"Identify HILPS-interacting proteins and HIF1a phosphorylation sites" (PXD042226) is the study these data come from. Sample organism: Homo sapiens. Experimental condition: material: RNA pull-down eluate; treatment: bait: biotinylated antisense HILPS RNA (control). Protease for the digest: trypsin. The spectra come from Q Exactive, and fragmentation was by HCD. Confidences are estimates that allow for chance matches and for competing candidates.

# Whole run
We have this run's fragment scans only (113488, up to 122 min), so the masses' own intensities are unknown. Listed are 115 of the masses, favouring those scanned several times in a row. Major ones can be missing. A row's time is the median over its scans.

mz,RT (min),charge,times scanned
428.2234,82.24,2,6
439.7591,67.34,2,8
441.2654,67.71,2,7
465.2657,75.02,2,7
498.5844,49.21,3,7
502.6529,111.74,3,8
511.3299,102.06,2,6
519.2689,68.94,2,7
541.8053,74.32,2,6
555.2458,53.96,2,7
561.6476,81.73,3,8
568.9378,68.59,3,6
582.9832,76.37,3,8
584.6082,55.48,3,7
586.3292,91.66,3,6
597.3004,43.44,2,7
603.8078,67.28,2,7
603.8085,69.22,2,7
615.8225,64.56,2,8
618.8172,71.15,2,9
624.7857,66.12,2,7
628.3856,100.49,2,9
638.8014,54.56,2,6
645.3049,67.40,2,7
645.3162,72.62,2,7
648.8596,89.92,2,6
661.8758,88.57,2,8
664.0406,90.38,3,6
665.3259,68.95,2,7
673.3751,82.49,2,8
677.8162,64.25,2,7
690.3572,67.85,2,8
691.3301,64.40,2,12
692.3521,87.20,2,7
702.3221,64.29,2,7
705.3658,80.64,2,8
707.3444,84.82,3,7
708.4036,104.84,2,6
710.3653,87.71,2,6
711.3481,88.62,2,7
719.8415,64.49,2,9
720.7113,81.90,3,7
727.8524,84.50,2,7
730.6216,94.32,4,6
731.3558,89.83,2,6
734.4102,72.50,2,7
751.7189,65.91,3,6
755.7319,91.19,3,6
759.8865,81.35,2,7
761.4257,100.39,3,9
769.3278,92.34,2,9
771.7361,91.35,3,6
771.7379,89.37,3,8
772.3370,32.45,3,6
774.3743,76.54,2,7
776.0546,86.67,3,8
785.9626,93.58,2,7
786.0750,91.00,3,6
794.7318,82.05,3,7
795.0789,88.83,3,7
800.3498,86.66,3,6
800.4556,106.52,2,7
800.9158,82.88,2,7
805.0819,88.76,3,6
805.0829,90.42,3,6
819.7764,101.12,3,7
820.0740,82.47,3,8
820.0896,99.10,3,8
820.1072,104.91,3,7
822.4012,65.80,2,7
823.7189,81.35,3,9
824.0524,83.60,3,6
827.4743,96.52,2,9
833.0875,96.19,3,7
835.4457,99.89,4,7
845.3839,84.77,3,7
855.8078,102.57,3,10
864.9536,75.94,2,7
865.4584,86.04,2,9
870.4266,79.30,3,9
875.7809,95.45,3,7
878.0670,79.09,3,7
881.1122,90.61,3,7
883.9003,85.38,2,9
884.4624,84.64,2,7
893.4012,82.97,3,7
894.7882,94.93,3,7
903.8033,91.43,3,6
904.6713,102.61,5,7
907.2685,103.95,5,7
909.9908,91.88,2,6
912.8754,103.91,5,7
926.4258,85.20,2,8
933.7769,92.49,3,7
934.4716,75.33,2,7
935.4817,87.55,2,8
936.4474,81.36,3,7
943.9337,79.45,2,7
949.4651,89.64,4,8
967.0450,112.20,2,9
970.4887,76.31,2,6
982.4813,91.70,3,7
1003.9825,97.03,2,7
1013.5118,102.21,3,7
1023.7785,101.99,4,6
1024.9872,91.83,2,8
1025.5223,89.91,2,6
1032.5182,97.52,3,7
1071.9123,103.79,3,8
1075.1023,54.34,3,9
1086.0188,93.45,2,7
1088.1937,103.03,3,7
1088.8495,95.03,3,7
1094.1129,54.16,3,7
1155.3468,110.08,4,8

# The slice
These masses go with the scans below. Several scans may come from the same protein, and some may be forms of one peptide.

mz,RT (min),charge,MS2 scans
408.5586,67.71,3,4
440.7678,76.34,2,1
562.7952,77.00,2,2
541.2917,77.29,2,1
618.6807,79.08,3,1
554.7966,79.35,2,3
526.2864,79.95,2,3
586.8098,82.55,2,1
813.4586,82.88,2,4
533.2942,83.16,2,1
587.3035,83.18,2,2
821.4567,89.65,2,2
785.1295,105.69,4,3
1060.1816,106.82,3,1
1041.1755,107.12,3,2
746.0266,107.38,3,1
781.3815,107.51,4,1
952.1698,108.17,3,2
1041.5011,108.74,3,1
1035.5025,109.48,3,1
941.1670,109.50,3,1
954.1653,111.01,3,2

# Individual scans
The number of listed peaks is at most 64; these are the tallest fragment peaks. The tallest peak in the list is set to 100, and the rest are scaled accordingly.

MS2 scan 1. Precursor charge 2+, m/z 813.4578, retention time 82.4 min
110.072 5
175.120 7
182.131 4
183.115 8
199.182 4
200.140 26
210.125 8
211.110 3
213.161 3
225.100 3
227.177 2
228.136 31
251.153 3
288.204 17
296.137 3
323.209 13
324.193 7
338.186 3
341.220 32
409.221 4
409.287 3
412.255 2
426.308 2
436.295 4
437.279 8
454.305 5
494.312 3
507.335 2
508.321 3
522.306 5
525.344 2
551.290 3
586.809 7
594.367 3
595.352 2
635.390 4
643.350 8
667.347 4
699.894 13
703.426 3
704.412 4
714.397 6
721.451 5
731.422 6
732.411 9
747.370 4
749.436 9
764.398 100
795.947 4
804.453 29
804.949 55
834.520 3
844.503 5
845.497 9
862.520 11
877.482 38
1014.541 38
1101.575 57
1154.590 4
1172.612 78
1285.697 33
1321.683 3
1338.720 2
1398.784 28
Peak labels: 175.120 (y1), 288.204 (y2), 667.347 (y5), 764.398 (y6), 877.482 (y7), 1014.541 (y8), 1101.575 (y9), 551.290 (y9^2), 1172.612 (y10), 586.809 (y10^2), 1285.697 (y11), 643.350 (y11^2), 1398.784 (y12), 699.894 (y12^2), 228.136 (b2), 341.220 (b3), 454.305 (b4), 525.344 (b5), 749.436 (b7), 862.520 (b8), 1338.720 (b12), 747.370 (y6-NH3), 210.125 (b2-H2O), 211.110 (b2-NH3), 323.209 (b3-H2O), 324.193 (b3-NH3), 436.295 (b4-H2O), 437.279 (b4-NH3), 507.335 (b5-H2O), 508.321 (b5-NH3), 594.367 (b6-H2O), 595.352 (b6-NH3), 731.422 (b7-H2O), 732.411 (b7-NH3), 844.503 (b8-H2O), 845.497 (b8-NH3), 1321.683 (b12-NH3), 200.140 (a2), 426.308 (a4), 834.520 (a8), 804.453 (prec-H2O^2), 804.949 (prec-NH3^2), 199.182 (internal-LI-CO), 213.161 (internal-VL), 225.100 (internal-SH), 227.177 (internal-LI), 251.153 (internal-HL), 296.137 (internal-ASH), 338.186 (internal-SHL), 409.221 (internal-IASH), 110.072 (imm H)
Shortlist: {"QVLIASHLPSYELR": "99%"}

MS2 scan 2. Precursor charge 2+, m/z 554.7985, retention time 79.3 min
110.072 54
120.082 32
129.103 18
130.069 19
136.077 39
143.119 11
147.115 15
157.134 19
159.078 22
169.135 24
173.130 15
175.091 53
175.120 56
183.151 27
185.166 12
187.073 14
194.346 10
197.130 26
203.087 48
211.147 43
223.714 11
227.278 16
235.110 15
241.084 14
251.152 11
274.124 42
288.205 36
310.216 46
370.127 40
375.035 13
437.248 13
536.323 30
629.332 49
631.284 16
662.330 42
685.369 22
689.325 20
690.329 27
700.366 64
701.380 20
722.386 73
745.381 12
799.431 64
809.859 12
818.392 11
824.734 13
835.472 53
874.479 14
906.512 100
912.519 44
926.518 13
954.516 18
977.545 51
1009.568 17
Peak labels: 175.120 (y1), 437.248 (y3), 536.323 (y4), 722.386 (y5), 835.472 (y6), 906.512 (y7), 977.545 (y8), 203.087 (b2), 274.124 (b3), 175.091 (a2), 136.077 (imm Y)
Shortlist: {"MAALE(cam)VYVR": "90%"}

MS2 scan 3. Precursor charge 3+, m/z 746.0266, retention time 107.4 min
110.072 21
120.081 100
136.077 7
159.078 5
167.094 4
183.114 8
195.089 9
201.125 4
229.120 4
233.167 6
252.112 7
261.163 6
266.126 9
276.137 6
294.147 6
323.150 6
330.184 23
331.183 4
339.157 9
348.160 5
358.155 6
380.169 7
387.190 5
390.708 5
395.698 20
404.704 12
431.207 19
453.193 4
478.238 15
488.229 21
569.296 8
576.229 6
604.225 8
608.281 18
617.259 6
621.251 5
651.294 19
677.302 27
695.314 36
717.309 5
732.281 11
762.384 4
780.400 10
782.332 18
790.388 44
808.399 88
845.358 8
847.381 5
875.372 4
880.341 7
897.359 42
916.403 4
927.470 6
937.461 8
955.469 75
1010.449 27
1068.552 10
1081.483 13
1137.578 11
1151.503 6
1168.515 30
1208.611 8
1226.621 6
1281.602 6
Peak labels: 294.147 (y2), 431.207 (y3), 488.229 (y4), 651.294 (y5), 782.332 (y6), 897.359 (y7), 1010.449 (y8), 1081.483 (y9), 1168.515 (y10), 1281.602 (y11), 252.112 (b2), 380.169 (b3), 608.281 (b5), 695.314 (b6), 348.160 (b6^2), 808.399 (b7), 404.704 (b7^2), 955.469 (b8), 478.238 (b8^2), 1068.552 (b9), 1226.621 (b11), 276.137 (y2-H2O), 880.341 (y7-NH3), 677.302 (b6-H2O), 339.157 (b6-H2O^2), 790.388 (b7-H2O), 395.698 (b7-H2O^2), 937.461 (b8-H2O), 1137.578 (b10-H2O), 569.296 (b10-H2O^2), 1208.611 (b11-H2O), 780.400 (a7), 927.470 (a8), 159.078 (internal-SA), 167.094 (internal-GH-CO), 183.114 (internal-SI-H2O), 195.089 (internal-GH), 201.125 (internal-SI), 229.120 (internal-VE), 233.167 (internal-IF-CO), 261.163 (internal-IF), 266.126 (internal-HQ), 323.150 (internal-GHQ), 358.155 (internal-YGH), 387.190 (internal-SAID), 110.072 (imm H), 120.081 (imm F), 136.077 (imm Y)
Shortlist: {"HNQVESIFLSAIDMYGHQF": "99%"}

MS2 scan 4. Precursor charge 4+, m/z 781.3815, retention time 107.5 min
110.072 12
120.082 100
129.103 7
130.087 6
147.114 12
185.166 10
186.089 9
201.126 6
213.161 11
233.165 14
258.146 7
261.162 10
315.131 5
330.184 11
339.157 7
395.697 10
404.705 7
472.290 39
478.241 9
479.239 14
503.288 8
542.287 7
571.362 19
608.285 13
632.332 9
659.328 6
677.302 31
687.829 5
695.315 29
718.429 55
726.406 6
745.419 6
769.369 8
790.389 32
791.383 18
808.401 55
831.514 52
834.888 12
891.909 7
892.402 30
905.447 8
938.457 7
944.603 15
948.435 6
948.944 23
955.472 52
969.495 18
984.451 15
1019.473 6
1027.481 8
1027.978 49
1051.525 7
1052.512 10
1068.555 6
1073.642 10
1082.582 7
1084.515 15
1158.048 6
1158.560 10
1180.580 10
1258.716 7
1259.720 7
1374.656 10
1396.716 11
Against scan 3, the neutral mass is about 886.44 Da heavier. The peaks in common include that scan's b5, b6, b7, b7^2, b8, b8^2 and b9. Shifted by that mass: scan 3's y2 to 1180.580 (y9 here), y4 to 1374.656 (y11 here).
Peak labels: 147.114 (y1), 503.288 (y4), 632.332 (y5), 745.419 (y6), 905.447 (y7), 1052.512 (y8), 1180.580 (y9), 659.328 (y10^2), 1374.656 (y11), 687.829 (y11^2), 769.369 (y12^2), 834.888 (y13^2), 892.402 (y14^2), 948.944 (y15^2), 984.451 (y16^2), 1027.978 (y17^2), 1084.515 (y18^2), 1158.048 (y19^2), 479.239 (b4), 608.285 (b5), 695.315 (b6), 808.401 (b7), 404.705 (b7^2), 955.472 (b8), 478.241 (b8^2), 1068.555 (b9), 129.103 (y1-H2O), 130.087 (y1-NH3), 258.146 (y2-H2O), 1019.473 (y17-NH3^2), 677.302 (b6-H2O), 339.157 (b6-H2O^2), 790.389 (b7-H2O), 791.383 (b7-NH3), 395.697 (b7-H2O^2), 938.457 (b8-NH3), 1051.525 (b9-NH3), 1027.481 (b18-NH3^2), 201.126 (internal-SI), 233.165 (internal-IF-CO), 261.162 (internal-IF), 110.072 (imm H), 120.082 (imm F)
Shortlist: {"HNQVESIFLSAIDMYGHQFC(cam)IENLQ(deam)K": "55%", "HNQVESIFLSAIDMYGHQFC(cam)IEN(deam)LQK": "40%"}
The peaks do not settle the modification site.

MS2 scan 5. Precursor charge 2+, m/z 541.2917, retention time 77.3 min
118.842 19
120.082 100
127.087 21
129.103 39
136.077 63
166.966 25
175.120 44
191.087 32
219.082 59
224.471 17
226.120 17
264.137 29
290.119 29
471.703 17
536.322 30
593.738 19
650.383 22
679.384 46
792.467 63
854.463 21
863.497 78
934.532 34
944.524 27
Peak labels: 175.120 (y1), 536.322 (y4), 679.384 (y5), 792.467 (y6), 863.497 (y7), 934.532 (y8), 219.082 (b2), 290.119 (b3), 226.120 (b3-CH4SO), 191.087 (a2), 136.077 (imm Y)
Shortlist: {"M(ox)AALE(me)VYVR": "90%"}

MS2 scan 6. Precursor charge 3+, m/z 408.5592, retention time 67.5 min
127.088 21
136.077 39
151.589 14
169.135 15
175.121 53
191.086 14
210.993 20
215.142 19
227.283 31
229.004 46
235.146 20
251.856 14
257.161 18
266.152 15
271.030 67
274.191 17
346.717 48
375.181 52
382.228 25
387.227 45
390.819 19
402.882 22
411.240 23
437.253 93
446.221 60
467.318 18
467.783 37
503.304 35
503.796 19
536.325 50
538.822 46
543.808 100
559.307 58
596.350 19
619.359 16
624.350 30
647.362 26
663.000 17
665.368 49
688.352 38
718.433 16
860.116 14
Relative to scan 2, this peptide measures about 115.07 Da heavier. Shared peaks include that scan's y1, y3 and y4.
Peak labels: 175.121 (y1), 274.191 (y2), 437.253 (y3), 536.325 (y4), 665.368 (y5), 375.181 (b3), 446.221 (b4), 559.307 (b5), 688.352 (b6), 257.161 (y2-NH3), 647.362 (y5-H2O), 624.350 (b6-CH4SO), 387.227 (prec-CH4SO^3), 402.882 (prec-NH3^3), 136.077 (imm Y)
Shortlist: {"RM(ox)AALEVYVR": "99%"}

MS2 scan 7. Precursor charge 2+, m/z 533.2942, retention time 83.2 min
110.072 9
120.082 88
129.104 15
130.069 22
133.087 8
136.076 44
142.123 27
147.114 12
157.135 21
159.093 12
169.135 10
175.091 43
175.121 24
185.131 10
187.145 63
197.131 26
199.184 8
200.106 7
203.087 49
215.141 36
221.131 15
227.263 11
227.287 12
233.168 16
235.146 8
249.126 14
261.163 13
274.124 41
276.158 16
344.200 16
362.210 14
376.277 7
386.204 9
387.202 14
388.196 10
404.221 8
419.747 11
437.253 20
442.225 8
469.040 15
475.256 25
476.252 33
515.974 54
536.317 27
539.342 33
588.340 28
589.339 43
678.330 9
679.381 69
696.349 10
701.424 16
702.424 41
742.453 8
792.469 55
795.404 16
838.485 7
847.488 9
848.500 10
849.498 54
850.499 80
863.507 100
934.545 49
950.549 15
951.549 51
Against scan 5, the neutral mass is about 15.99 Da lighter. The peaks in common include scan 5's y1, y4, y5, y6, y7 and y8. Shifted by that mass: that scan's b2 to 203.087, b3 to 274.124.
Peak labels: 175.121 (y1), 437.253 (y3), 536.317 (y4), 679.381 (y5), 792.469 (y6), 863.507 (y7), 934.545 (y8), 203.087 (b2), 274.124 (b3), 175.091 (a2), 362.210 (internal-VYV), 136.076 (imm Y)
Shortlist: {"MAALE(me)VYVR": "90%"}

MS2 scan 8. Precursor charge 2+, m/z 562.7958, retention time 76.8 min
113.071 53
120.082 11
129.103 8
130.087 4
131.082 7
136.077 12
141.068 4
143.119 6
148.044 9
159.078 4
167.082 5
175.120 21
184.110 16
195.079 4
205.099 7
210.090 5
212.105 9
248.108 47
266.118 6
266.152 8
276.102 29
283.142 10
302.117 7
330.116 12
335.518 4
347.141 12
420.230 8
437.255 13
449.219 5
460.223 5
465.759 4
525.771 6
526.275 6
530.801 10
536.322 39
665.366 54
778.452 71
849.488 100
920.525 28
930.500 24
Compared with scan 2, this peptide measures about 15.99 Da heavier. Recurring here: scan 2's y1, y3 and y4.
Peak labels: 175.120 (y1), 437.255 (y3), 536.322 (y4), 665.366 (y5), 778.452 (y6), 849.488 (y7), 920.525 (y8), 276.102 (b2), 347.141 (b3), 460.223 (b4), 420.230 (y3-NH3), 212.105 (b2-CH4SO), 283.142 (b3-CH4SO), 248.108 (a2), 136.077 (imm Y)
Shortlist: {"(cam)-M(ox)AALEVYVR": "90%"}

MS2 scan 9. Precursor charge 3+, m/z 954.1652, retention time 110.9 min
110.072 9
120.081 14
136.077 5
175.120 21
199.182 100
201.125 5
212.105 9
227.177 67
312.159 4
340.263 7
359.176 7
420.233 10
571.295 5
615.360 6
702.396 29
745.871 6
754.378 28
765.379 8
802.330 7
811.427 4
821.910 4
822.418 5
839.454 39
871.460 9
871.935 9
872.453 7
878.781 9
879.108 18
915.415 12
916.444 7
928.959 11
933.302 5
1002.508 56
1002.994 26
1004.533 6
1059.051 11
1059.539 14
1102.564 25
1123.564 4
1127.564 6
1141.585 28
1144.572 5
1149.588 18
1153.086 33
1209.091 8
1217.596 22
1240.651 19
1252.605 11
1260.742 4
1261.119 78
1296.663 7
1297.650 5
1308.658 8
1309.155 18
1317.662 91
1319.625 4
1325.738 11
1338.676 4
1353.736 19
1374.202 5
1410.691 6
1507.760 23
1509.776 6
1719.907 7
Peak labels: 175.120 (y1), 615.360 (y5), 702.396 (y6), 839.454 (y7), 420.233 (y7^2), 1002.508 (y8), 1149.588 (y9), 1296.663 (y10), 1410.691 (y11), 1507.760 (y12), 754.378 (y12^2), 1719.907 (y14), 928.959 (y15^2), 1059.051 (y17^2), 1102.564 (y18^2), 1153.086 (y19^2), 1217.596 (y20^2), 1261.119 (y21^2), 1317.662 (y22^2), 878.781 (y22^3), 1374.202 (y23^2), 227.177 (b2), 340.263 (b3), 1141.585 (b10), 1240.651 (b11), 1353.736 (b12), 1123.564 (b19^2), 822.418 (y7-NH3), 745.871 (y12-NH3^2), 1144.572 (y19-NH3^2), 1209.091 (y20-NH3^2), 1252.605 (y21-NH3^2), 1308.658 (y22-H2O^2), 1309.155 (y22-NH3^2), 199.182 (a2), 1325.738 (a12), 201.125 (internal-LS), 212.105 (internal-PN), 359.176 (internal-PNF), 110.072 (imm H), 120.081 (imm F), 136.077 (imm Y), 879.108 (y22^3+i)
Shortlist: {"LILSETSIFDVLPNFFYHSNQVVR with a sodium ion in place of a proton (+21.982 Da) (unlocalised)": "90%"}

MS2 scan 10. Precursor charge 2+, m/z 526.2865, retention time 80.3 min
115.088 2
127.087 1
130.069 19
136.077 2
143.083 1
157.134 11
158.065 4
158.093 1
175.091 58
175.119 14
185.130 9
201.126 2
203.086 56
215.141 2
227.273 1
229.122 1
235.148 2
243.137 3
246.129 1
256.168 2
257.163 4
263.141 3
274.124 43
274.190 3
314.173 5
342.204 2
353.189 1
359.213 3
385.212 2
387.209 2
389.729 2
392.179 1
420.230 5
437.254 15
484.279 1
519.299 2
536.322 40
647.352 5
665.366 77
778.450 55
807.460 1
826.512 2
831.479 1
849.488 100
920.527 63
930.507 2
Against scan 2, the neutral mass is about 57.02 Da lighter. The peaks in common include scan 2's b2, b3, y1, y3 and y4. Shifted by that mass: scan 2's y5 to 665.366, y6 to 778.450, y7 to 849.488, y8 to 920.527.
Peak labels: 175.119 (y1), 274.190 (y2), 437.254 (y3), 536.322 (y4), 665.366 (y5), 778.450 (y6), 389.729 (y6^2), 849.488 (y7), 920.527 (y8), 203.086 (b2), 274.124 (b3), 387.209 (b4), 158.093 (y1-NH3), 257.163 (y2-NH3), 420.230 (y3-NH3), 519.299 (y4-NH3), 647.352 (y5-H2O), 831.479 (y7-H2O), 175.091 (a2), 246.129 (a3), 359.213 (a4), 115.088 (internal-AA-CO), 143.083 (internal-AA), 157.134 (internal-AL-CO), 185.130 (internal-AL), 215.141 (internal-LE-CO), 243.137 (internal-LE), 256.168 (internal-AAL), 263.141 (internal-VY), 314.173 (internal-ALE), 342.204 (internal-LEV), 385.212 (internal-AALE), 136.077 (imm Y)
Shortlist: {"MAALEVYVR": "99%"}

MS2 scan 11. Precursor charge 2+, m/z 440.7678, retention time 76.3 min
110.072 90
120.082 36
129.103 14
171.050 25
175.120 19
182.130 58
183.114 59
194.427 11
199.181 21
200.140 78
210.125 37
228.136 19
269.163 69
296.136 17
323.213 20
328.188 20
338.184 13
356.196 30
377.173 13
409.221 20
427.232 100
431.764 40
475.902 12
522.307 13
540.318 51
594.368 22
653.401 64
Against scan 1, the neutral mass is about 745.38 Da lighter. Recurring here: scan 1's b2. Moved by the same mass: that scan's y8 to 269.163 (y2 here), y9 to 356.196 (y3 here), y10 to 427.232 (y4 here), y11 to 540.318 (y5 here), y12 to 653.401 (y6 here).
Peak labels: 269.163 (y2), 356.196 (y3), 427.232 (y4), 540.318 (y5), 653.401 (y6), 228.136 (b2), 338.184 (y3-H2O), 409.221 (y4-H2O), 522.307 (y5-H2O), 210.125 (b2-H2O), 323.213 (b3-H2O), 594.368 (b6-H2O), 200.140 (a2), 431.764 (prec-H2O^2), 296.136 (internal-ASH), 110.072 (imm H)
Shortlist: {"QVLIASHL": "99%"}

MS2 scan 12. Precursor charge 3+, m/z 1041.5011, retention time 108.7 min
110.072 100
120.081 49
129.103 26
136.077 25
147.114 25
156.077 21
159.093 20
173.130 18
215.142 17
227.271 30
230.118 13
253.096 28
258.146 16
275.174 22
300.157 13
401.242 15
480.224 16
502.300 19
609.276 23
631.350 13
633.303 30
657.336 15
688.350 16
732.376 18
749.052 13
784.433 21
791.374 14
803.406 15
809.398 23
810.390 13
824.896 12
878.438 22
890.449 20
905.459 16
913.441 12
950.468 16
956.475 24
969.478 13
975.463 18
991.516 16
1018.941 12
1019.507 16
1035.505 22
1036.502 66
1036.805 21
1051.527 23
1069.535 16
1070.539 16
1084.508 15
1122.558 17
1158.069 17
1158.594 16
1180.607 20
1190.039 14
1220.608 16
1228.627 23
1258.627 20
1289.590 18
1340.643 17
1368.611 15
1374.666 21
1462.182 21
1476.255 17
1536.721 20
Peak labels: 147.114 (y1), 275.174 (y2), 502.300 (y4), 631.350 (y5), 1051.527 (y8), 1536.721 (y12), 253.096 (b2), 480.224 (b4), 609.276 (b5), 809.398 (b7), 1069.535 (b9), 1036.502 (b18^2), 1190.039 (b20^2), 129.103 (y1-H2O), 258.146 (y2-NH3), 975.463 (y16-NH3^2), 791.374 (b7-H2O), 1035.505 (prec-H2O^3), 300.157 (internal-AID), 110.072 (imm H), 120.081 (imm F), 136.077 (imm Y), 1070.539 (b9+i)
Shortlist: {"HN(deam)QVESIFLSAIDMYGHQFC(cam)IENLQK": "85%"}

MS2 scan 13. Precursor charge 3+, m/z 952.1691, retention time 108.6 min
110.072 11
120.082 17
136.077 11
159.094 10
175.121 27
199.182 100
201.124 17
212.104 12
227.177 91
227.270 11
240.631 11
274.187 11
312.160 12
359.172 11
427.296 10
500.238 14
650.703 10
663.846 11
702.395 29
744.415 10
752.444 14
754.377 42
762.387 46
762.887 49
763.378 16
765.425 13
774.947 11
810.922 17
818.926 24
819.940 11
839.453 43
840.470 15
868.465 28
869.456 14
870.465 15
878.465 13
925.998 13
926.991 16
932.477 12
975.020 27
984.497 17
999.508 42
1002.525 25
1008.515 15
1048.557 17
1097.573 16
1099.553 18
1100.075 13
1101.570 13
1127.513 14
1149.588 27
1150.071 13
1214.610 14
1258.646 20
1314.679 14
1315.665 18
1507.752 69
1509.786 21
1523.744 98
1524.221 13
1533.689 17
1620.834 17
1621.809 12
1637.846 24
Peak labels: 175.121 (y1), 274.187 (y2), 702.395 (y6), 839.453 (y7), 1002.525 (y8), 1149.588 (y9), 1523.744 (y12), 762.387 (y12^2), 818.926 (y13^2), 868.465 (y14^2), 999.508 (y16^2), 1099.553 (y18^2), 1150.071 (y19^2), 1214.610 (y20^2), 1314.679 (y22^2), 227.177 (b2), 427.296 (b4), 744.415 (b7), 984.497 (y8-H2O), 1101.570 (b10-H2O), 199.182 (a2), 201.124 (internal-LS), 110.072 (imm H), 120.082 (imm F), 136.077 (imm Y), 762.887 (y12^2+i)
Shortlist: {"LILSETSIFDVLP(ox)NFFYHSNQVVR": "50%"}

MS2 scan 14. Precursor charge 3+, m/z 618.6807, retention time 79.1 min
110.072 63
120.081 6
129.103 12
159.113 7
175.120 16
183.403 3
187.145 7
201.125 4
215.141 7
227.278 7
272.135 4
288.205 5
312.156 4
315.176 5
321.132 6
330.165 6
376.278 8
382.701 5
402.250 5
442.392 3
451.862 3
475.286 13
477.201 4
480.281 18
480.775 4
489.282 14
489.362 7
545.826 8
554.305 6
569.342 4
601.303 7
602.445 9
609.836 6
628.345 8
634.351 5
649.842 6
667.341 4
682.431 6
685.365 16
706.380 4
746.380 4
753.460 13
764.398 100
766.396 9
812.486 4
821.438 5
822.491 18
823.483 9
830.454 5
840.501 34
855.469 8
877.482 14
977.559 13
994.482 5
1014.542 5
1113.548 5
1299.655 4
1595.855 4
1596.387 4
Against scan 1, the neutral mass is about 228.12 Da heavier. The peaks in common include scan 1's y1, y2, y5, y6, y7 and y8. Moved by the same mass: scan 1's b3 to 569.342 (b5 here), b4 to 682.431 (b6 here), b5 to 753.460 (b7 here), b7 to 977.559 (b9 here).
Peak labels: 175.120 (y1), 288.205 (y2), 667.341 (y5), 764.398 (y6), 382.701 (y6^2), 877.482 (y7), 1014.542 (y8), 569.342 (b5), 682.431 (b6), 753.460 (b7), 840.501 (b8), 977.559 (b9), 489.282 (b9^2), 545.826 (b10^2), 746.380 (y6-H2O), 634.351 (y11-H2O^2), 822.491 (b8-H2O), 823.483 (b8-NH3), 480.281 (b9-H2O^2), 480.775 (b9-NH3^2), 477.201 (internal-PSYE), 110.072 (imm H)
Shortlist: {"ARQ(deam)VLIASHLPSYELR": "95%"}

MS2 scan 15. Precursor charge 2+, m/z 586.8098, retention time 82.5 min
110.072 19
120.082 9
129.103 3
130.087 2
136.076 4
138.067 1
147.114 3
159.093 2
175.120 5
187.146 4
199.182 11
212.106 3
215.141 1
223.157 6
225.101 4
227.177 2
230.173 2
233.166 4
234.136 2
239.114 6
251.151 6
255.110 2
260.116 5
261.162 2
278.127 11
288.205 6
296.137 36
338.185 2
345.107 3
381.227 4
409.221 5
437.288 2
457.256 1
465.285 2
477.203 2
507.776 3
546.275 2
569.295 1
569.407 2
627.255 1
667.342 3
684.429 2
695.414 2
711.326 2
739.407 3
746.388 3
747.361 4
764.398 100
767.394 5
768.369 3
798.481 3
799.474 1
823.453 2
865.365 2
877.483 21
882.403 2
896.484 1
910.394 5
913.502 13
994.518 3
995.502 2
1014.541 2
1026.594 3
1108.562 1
Relative to scan 1, this peptide measures about 453.30 Da lighter. The peaks in common include scan 1's y1, y2, y5, y6, y7 and y8. Moved by the same mass: that scan's b7 to 296.137 (b3 here), b8 to 409.221 (b4 here).
Peak labels: 175.120 (y1), 288.205 (y2), 667.342 (y5), 764.398 (y6), 877.483 (y7), 1014.541 (y8), 507.776 (y8^2), 296.137 (b3), 409.221 (b4), 746.388 (y6-H2O), 278.127 (b3-H2O), 381.227 (a4), 223.157 (internal-HL-CO), 225.101 (internal-SH), 251.151 (internal-HL), 338.185 (internal-SHL), 477.203 (internal-PSYE), 110.072 (imm H), 136.076 (imm Y)
Shortlist: {"ASHLPSYELR": "99%"}

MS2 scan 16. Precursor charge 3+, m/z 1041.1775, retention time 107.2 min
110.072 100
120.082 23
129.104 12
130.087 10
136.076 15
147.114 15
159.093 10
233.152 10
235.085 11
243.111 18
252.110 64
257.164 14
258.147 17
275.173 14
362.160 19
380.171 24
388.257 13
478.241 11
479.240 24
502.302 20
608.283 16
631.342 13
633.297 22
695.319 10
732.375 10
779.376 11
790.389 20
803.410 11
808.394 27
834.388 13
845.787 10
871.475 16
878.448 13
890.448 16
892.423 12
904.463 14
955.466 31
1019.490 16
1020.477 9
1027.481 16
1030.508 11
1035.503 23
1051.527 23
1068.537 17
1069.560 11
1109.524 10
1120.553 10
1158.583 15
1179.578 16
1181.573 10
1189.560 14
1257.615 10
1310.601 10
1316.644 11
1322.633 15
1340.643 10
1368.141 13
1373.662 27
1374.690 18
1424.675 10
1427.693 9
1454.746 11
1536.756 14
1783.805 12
Compared with scan 12, this peptide measures about 0.97 Da lighter. Shared peaks include scan 12's y1, y2, y4, y5 and y8. Moved by the same mass, divided by the ion's charge: that scan's b20^2 to 1189.560.
Peak labels: 147.114 (y1), 275.173 (y2), 388.257 (y3), 502.302 (y4), 631.342 (y5), 904.463 (y7), 1051.527 (y8), 1179.578 (y9), 1316.644 (y10), 1373.662 (y11), 1536.756 (y12), 834.388 (y13^2), 1027.481 (y17^2), 1257.615 (y21^2), 252.110 (b2), 380.171 (b3), 479.240 (b4), 608.283 (b5), 695.319 (b6), 808.394 (b7), 955.466 (b8), 478.241 (b8^2), 1068.537 (b9), 1454.746 (b13), 1109.524 (b19^2), 1189.560 (b20^2), 1310.601 (b22^2), 129.104 (y1-H2O), 130.087 (y1-NH3), 257.164 (y2-H2O), 258.147 (y2-NH3), 235.085 (b2-NH3), 362.160 (b3-H2O), 790.389 (b7-H2O), 1035.503 (prec-NH3^3), 243.111 (internal-NQ), 110.072 (imm H), 120.082 (imm F), 136.076 (imm Y)
Shortlist: {"HNQVESIFLSAIDMYGHQFC(cam)IENLQK": "99%"}

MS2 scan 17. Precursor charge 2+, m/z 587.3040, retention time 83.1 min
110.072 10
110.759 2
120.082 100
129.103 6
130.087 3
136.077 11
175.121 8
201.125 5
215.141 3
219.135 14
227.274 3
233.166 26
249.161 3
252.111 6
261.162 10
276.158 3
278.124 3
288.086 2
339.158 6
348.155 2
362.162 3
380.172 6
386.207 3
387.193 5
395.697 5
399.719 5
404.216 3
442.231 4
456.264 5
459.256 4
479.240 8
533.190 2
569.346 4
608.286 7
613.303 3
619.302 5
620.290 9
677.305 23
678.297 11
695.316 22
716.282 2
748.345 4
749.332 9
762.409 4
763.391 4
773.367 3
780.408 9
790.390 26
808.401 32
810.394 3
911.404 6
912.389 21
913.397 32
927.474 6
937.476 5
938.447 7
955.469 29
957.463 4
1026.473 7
Compared with scan 3, this peptide measures about 1062.46 Da lighter. The peaks in common include scan 3's b2, b3, b5, b6, b7 and b8. Moved by the same mass: scan 3's y11 to 219.135 (y2 here).
Peak labels: 219.135 (y2), 252.111 (b2), 380.172 (b3), 479.240 (b4), 608.286 (b5), 695.316 (b6), 808.401 (b7), 955.469 (b8), 201.125 (y2-H2O), 362.162 (b3-H2O), 677.305 (b6-H2O), 339.158 (b6-H2O^2), 790.390 (b7-H2O), 395.697 (b7-H2O^2), 938.447 (b8-NH3), 780.408 (a7), 927.474 (a8), 233.166 (internal-IF-CO), 261.162 (internal-IF), 110.072 (imm H), 120.082 (imm F)
Shortlist: {"HNQVESIFLS": "99%"}

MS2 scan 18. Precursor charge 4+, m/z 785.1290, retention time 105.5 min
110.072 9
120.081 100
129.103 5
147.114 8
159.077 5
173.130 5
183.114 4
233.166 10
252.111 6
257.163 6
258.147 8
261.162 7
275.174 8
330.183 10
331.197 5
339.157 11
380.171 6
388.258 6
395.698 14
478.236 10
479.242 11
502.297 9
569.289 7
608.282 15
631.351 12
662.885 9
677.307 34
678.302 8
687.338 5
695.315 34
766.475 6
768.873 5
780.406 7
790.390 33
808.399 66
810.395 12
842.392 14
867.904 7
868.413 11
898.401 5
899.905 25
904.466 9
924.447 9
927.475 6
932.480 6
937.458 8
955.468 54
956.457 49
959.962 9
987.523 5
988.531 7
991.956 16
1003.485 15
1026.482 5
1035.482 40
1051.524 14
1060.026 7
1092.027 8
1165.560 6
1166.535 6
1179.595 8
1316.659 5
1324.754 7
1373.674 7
Compared with scan 16, the neutral mass is about 15.98 Da heavier. Shared peaks include scan 16's y3, y4, y5, y7, y8, y9, y10 and y11. Moved by the same mass, divided by the ion's charge: scan 16's y13^2 to 842.392, y17^2 to 1035.482.
Peak labels: 147.114 (y1), 275.174 (y2), 388.258 (y3), 502.297 (y4), 631.351 (y5), 904.466 (y7), 1051.524 (y8), 1179.595 (y9), 1316.659 (y10), 1373.674 (y11), 687.338 (y11^2), 768.873 (y12^2), 842.392 (y13^2), 899.905 (y14^2), 956.457 (y15^2), 991.956 (y16^2), 1035.482 (y17^2), 1092.027 (y18^2), 1165.560 (y19^2), 252.111 (b2), 380.171 (b3), 479.242 (b4), 608.282 (b5), 695.315 (b6), 808.399 (b7), 955.468 (b8), 478.236 (b8^2), 129.103 (y1-H2O), 257.163 (y2-H2O), 258.147 (y2-NH3), 810.395 (y13-CH4SO^2), 867.904 (y14-CH4SO^2), 924.447 (y15-CH4SO^2), 959.962 (y16-CH4SO^2), 1003.485 (y17-CH4SO^2), 1026.482 (y17-H2O^2), 1060.026 (y18-CH4SO^2), 677.307 (b6-H2O), 339.157 (b6-H2O^2), 790.390 (b7-H2O), 395.698 (b7-H2O^2), 937.458 (b8-H2O), 569.289 (b10-H2O^2), 780.406 (a7), 927.475 (a8), 159.077 (internal-SA), 233.166 (internal-IF-CO), 261.162 (internal-IF), 110.072 (imm H), 120.081 (imm F), 868.413 (y14-CH4SO^2+i)
Shortlist: {"HNQVESIFLSAIDM(ox)YGHQFC(cam)IENLQK": "99%"}

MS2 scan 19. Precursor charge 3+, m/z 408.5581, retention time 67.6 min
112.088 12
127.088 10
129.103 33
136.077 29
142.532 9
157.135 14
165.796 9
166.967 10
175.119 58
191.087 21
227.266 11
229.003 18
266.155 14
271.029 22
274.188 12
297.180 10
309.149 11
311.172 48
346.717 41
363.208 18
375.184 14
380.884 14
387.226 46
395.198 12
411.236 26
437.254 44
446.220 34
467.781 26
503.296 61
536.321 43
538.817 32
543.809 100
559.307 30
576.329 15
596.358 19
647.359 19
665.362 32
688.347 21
Same precursor as scan 6 and at about the same time. The peaks in common include that scan's b4, b5, b6, y1, y2, y3, y4 and y5.
Peak labels: 175.119 (y1), 274.188 (y2), 437.254 (y3), 536.321 (y4), 665.362 (y5), 375.184 (b3), 446.220 (b4), 559.307 (b5), 688.347 (b6), 647.359 (y5-H2O), 387.226 (prec-CH4SO^3), 112.088 (imm R-NH3), 136.077 (imm Y)
Shortlist: {"RM(ox)AALEVYVR": "99%"}

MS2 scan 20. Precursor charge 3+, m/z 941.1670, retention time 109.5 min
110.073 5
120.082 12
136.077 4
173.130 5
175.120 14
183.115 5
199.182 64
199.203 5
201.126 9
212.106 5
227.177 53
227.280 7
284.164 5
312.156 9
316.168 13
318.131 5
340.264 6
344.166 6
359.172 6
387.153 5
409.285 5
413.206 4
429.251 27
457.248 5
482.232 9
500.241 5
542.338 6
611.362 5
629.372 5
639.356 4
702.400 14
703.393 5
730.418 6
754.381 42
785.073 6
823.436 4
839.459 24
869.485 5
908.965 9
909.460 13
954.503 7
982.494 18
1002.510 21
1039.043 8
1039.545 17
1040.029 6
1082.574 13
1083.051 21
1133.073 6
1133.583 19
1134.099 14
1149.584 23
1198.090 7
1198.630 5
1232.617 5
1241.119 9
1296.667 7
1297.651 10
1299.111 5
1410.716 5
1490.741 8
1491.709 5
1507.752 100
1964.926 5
Peak labels: none made
Shortlist: no confident match

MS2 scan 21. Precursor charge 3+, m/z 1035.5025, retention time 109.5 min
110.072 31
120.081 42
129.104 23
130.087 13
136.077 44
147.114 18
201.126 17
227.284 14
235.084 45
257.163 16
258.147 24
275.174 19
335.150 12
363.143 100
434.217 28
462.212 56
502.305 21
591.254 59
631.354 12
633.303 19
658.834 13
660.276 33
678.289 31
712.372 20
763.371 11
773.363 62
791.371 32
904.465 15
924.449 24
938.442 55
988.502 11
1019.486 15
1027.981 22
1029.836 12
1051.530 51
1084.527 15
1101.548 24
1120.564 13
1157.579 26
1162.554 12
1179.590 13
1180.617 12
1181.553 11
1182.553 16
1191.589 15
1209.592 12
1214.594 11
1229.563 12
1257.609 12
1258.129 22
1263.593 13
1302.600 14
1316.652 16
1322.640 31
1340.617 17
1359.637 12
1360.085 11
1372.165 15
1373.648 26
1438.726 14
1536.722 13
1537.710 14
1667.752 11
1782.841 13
Relative to scan 16, the neutral mass is about 17.03 Da lighter. The peaks in common include that scan's y2, y4, y5, y7, y9, y10, y11 and y21^2. Moved by the same mass: that scan's b2 to 235.084, b3 to 363.143, b4 to 462.212, b5 to 591.254, b6 to 678.289.
Peak labels: 147.114 (y1), 275.174 (y2), 502.305 (y4), 631.354 (y5), 904.465 (y7), 1179.590 (y9), 1316.652 (y10), 658.834 (y10^2), 1373.648 (y11), 1536.722 (y12), 1667.752 (y13), 1157.579 (y19^2), 1257.609 (y21^2), 235.084 (b2), 363.143 (b3), 462.212 (b4), 591.254 (b5), 678.289 (b6), 791.371 (b7), 938.442 (b8), 1051.530 (b9), 1209.592 (b11), 129.104 (y1-H2O), 130.087 (y1-NH3), 257.163 (y2-H2O), 258.147 (y2-NH3), 1162.554 (y9-NH3), 660.276 (b6-H2O), 773.363 (b7-H2O), 1120.564 (b10-H2O), 1191.589 (b11-H2O), 335.150 (a3), 434.217 (a4), 1029.836 (prec-NH3^3), 201.126 (internal-SI), 110.072 (imm H), 120.081 (imm F), 136.077 (imm Y)
Shortlist: {"HN(-nh3)QVESIFLSAIDMYGHQFC(cam)IENLQK": "70%"}

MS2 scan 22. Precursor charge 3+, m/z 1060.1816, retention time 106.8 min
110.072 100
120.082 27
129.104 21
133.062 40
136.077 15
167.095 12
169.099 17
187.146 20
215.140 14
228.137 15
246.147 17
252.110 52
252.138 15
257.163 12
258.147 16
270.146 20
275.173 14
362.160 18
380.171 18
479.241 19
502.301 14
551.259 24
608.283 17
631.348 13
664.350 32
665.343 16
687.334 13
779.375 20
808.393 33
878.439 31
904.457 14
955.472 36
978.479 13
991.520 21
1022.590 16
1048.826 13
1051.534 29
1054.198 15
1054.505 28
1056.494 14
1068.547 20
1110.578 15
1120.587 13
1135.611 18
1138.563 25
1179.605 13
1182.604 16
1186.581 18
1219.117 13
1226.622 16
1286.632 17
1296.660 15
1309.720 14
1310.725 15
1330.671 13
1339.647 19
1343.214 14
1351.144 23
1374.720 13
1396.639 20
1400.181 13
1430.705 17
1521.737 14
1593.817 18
Relative to scan 16, the neutral mass is about 57.01 Da heavier. Shared peaks include scan 16's b7, b8, b9, y2, y4, y5, y7 and y8. Shifted by that mass: that scan's y11 to 1430.705.
Peak labels: 275.173 (y2), 502.301 (y4), 631.348 (y5), 904.457 (y7), 1051.534 (y8), 1179.605 (y9), 687.334 (y10^2), 1430.705 (y11), 1400.181 (y23^2), 252.110 (b2), 380.171 (b3), 479.241 (b4), 608.283 (b5), 808.393 (b7), 955.472 (b8), 1068.547 (b9), 1226.622 (b11), 129.104 (y1-H2O), 257.163 (y2-H2O), 258.147 (y2-NH3), 362.160 (b3-H2O), 1138.563 (b10-NH3), 1054.198 (prec-H2O^3), 1054.505 (prec-NH3^3), 228.137 (internal-QV), 110.072 (imm H), 120.082 (imm F), 136.077 (imm Y)
Shortlist: {"HNQVESIFLSAIDMYGH(cam)QFC(cam)IENLQK": "80%"}

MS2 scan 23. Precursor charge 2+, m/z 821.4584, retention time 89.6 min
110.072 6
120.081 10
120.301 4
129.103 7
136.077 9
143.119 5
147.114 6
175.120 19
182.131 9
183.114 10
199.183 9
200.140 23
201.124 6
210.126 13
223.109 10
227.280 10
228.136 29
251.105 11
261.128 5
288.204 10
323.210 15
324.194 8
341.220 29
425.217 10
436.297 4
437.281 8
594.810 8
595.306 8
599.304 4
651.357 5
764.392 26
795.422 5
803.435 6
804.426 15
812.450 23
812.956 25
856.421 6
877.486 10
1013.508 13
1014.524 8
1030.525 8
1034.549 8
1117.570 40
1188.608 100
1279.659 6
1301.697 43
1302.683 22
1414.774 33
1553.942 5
Compared with scan 1, this peptide measures about 16.00 Da heavier. The peaks in common include that scan's b2, b3, y1, y2, y6 and y7. Moved by the same mass, divided by the ion's charge: that scan's y8 to 1030.525, y9 to 1117.570, y10 to 1188.608, y10^2 to 594.810, y11 to 1301.697.
Peak labels: 175.120 (y1), 288.204 (y2), 764.392 (y6), 877.486 (y7), 1030.525 (y8), 1117.570 (y9), 1188.608 (y10), 594.810 (y10^2), 1301.697 (y11), 651.357 (y11^2), 1414.774 (y12), 228.136 (b2), 341.220 (b3), 1013.508 (y8-NH3), 210.126 (b2-H2O), 323.210 (b3-H2O), 324.194 (b3-NH3), 436.297 (b4-H2O), 437.281 (b4-NH3), 200.140 (a2), 812.450 (prec-H2O^2), 223.109 (internal-SY-CO), 251.105 (internal-SY), 425.217 (internal-IASH(ox)), 110.072 (imm H), 136.077 (imm Y), 595.306 (y10^2+i), 812.956 (prec-H2O^2+i)
Shortlist: {"QVLIASH(ox)LPSYELR": "75%"}

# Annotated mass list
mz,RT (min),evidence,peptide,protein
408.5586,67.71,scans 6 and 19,RM(ox)AALEVYVR,ACACA
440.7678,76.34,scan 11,QVLIASHL,ACACA
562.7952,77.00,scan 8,(cam)-M(ox)AALEVYVR,ACACA
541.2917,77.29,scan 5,M(ox)AALE(me)VYVR,ACACA
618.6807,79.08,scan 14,ARQ(deam)VLIASHLPSYELR,ACACA
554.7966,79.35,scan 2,MAALE(cam)VYVR,ACACA
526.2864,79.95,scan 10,MAALEVYVR,ACACA
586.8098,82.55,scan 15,ASHLPSYELR,ACACA (or a close relative)
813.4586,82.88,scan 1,QVLIASHLPSYELR,ACACA
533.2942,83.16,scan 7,MAALE(me)VYVR,ACACA
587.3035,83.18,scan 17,HNQVESIFLS,ACACA (or a close relative)
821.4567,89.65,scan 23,QVLIASH(ox)LPSYELR (uncertain),"ACACA, if the peptide is right"
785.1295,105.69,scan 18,HNQVESIFLSAIDM(ox)YGHQFC(cam)IENLQK,ACACA
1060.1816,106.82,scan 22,HNQVESIFLSAIDMYGH(cam)QFC(cam)IENLQK (uncertain),"ACACA, if the peptide is right"
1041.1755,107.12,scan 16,HNQVESIFLSAIDMYGHQFC(cam)IENLQK,ACACA
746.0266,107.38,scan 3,HNQVESIFLSAIDMYGHQF,ACACA (or a close relative)
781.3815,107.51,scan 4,HNQVESIFLSAIDMYGHQFC(cam)IENLQ(deam)K (site uncertain),ACACA
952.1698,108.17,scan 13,LILSETSIFDVLP(ox)NFFYHSNQVVR (only a guess),"ACACA, if the peptide is right"
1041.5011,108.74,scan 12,HN(deam)QVESIFLSAIDMYGHQFC(cam)IENLQK,ACACA
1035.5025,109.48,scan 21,HN(-nh3)QVESIFLSAIDMYGHQFC(cam)IENLQK (uncertain),"ACACA, if the peptide is right"
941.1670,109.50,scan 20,no label,-
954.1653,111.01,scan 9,"LILSETSIFDVLPNFFYHSNQVVR plus a sodium ion in place of a proton (+21.982 Da), site not determined",ACACA

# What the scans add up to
- Scans 1, 2, 3, 4, 5, 6, 7, 8, 9, 10, 11, 12, 14, 15, 16, 17, 18 and 19: 10 peptides of Acetyl-CoA carboxylase 1 (ACACA, Q13085). These scans cover residues 1081-1155 of its 2346 residues. 3 of the peptides could also come from a close relative. Scans 13, 21, 22 and 23 may belong here too.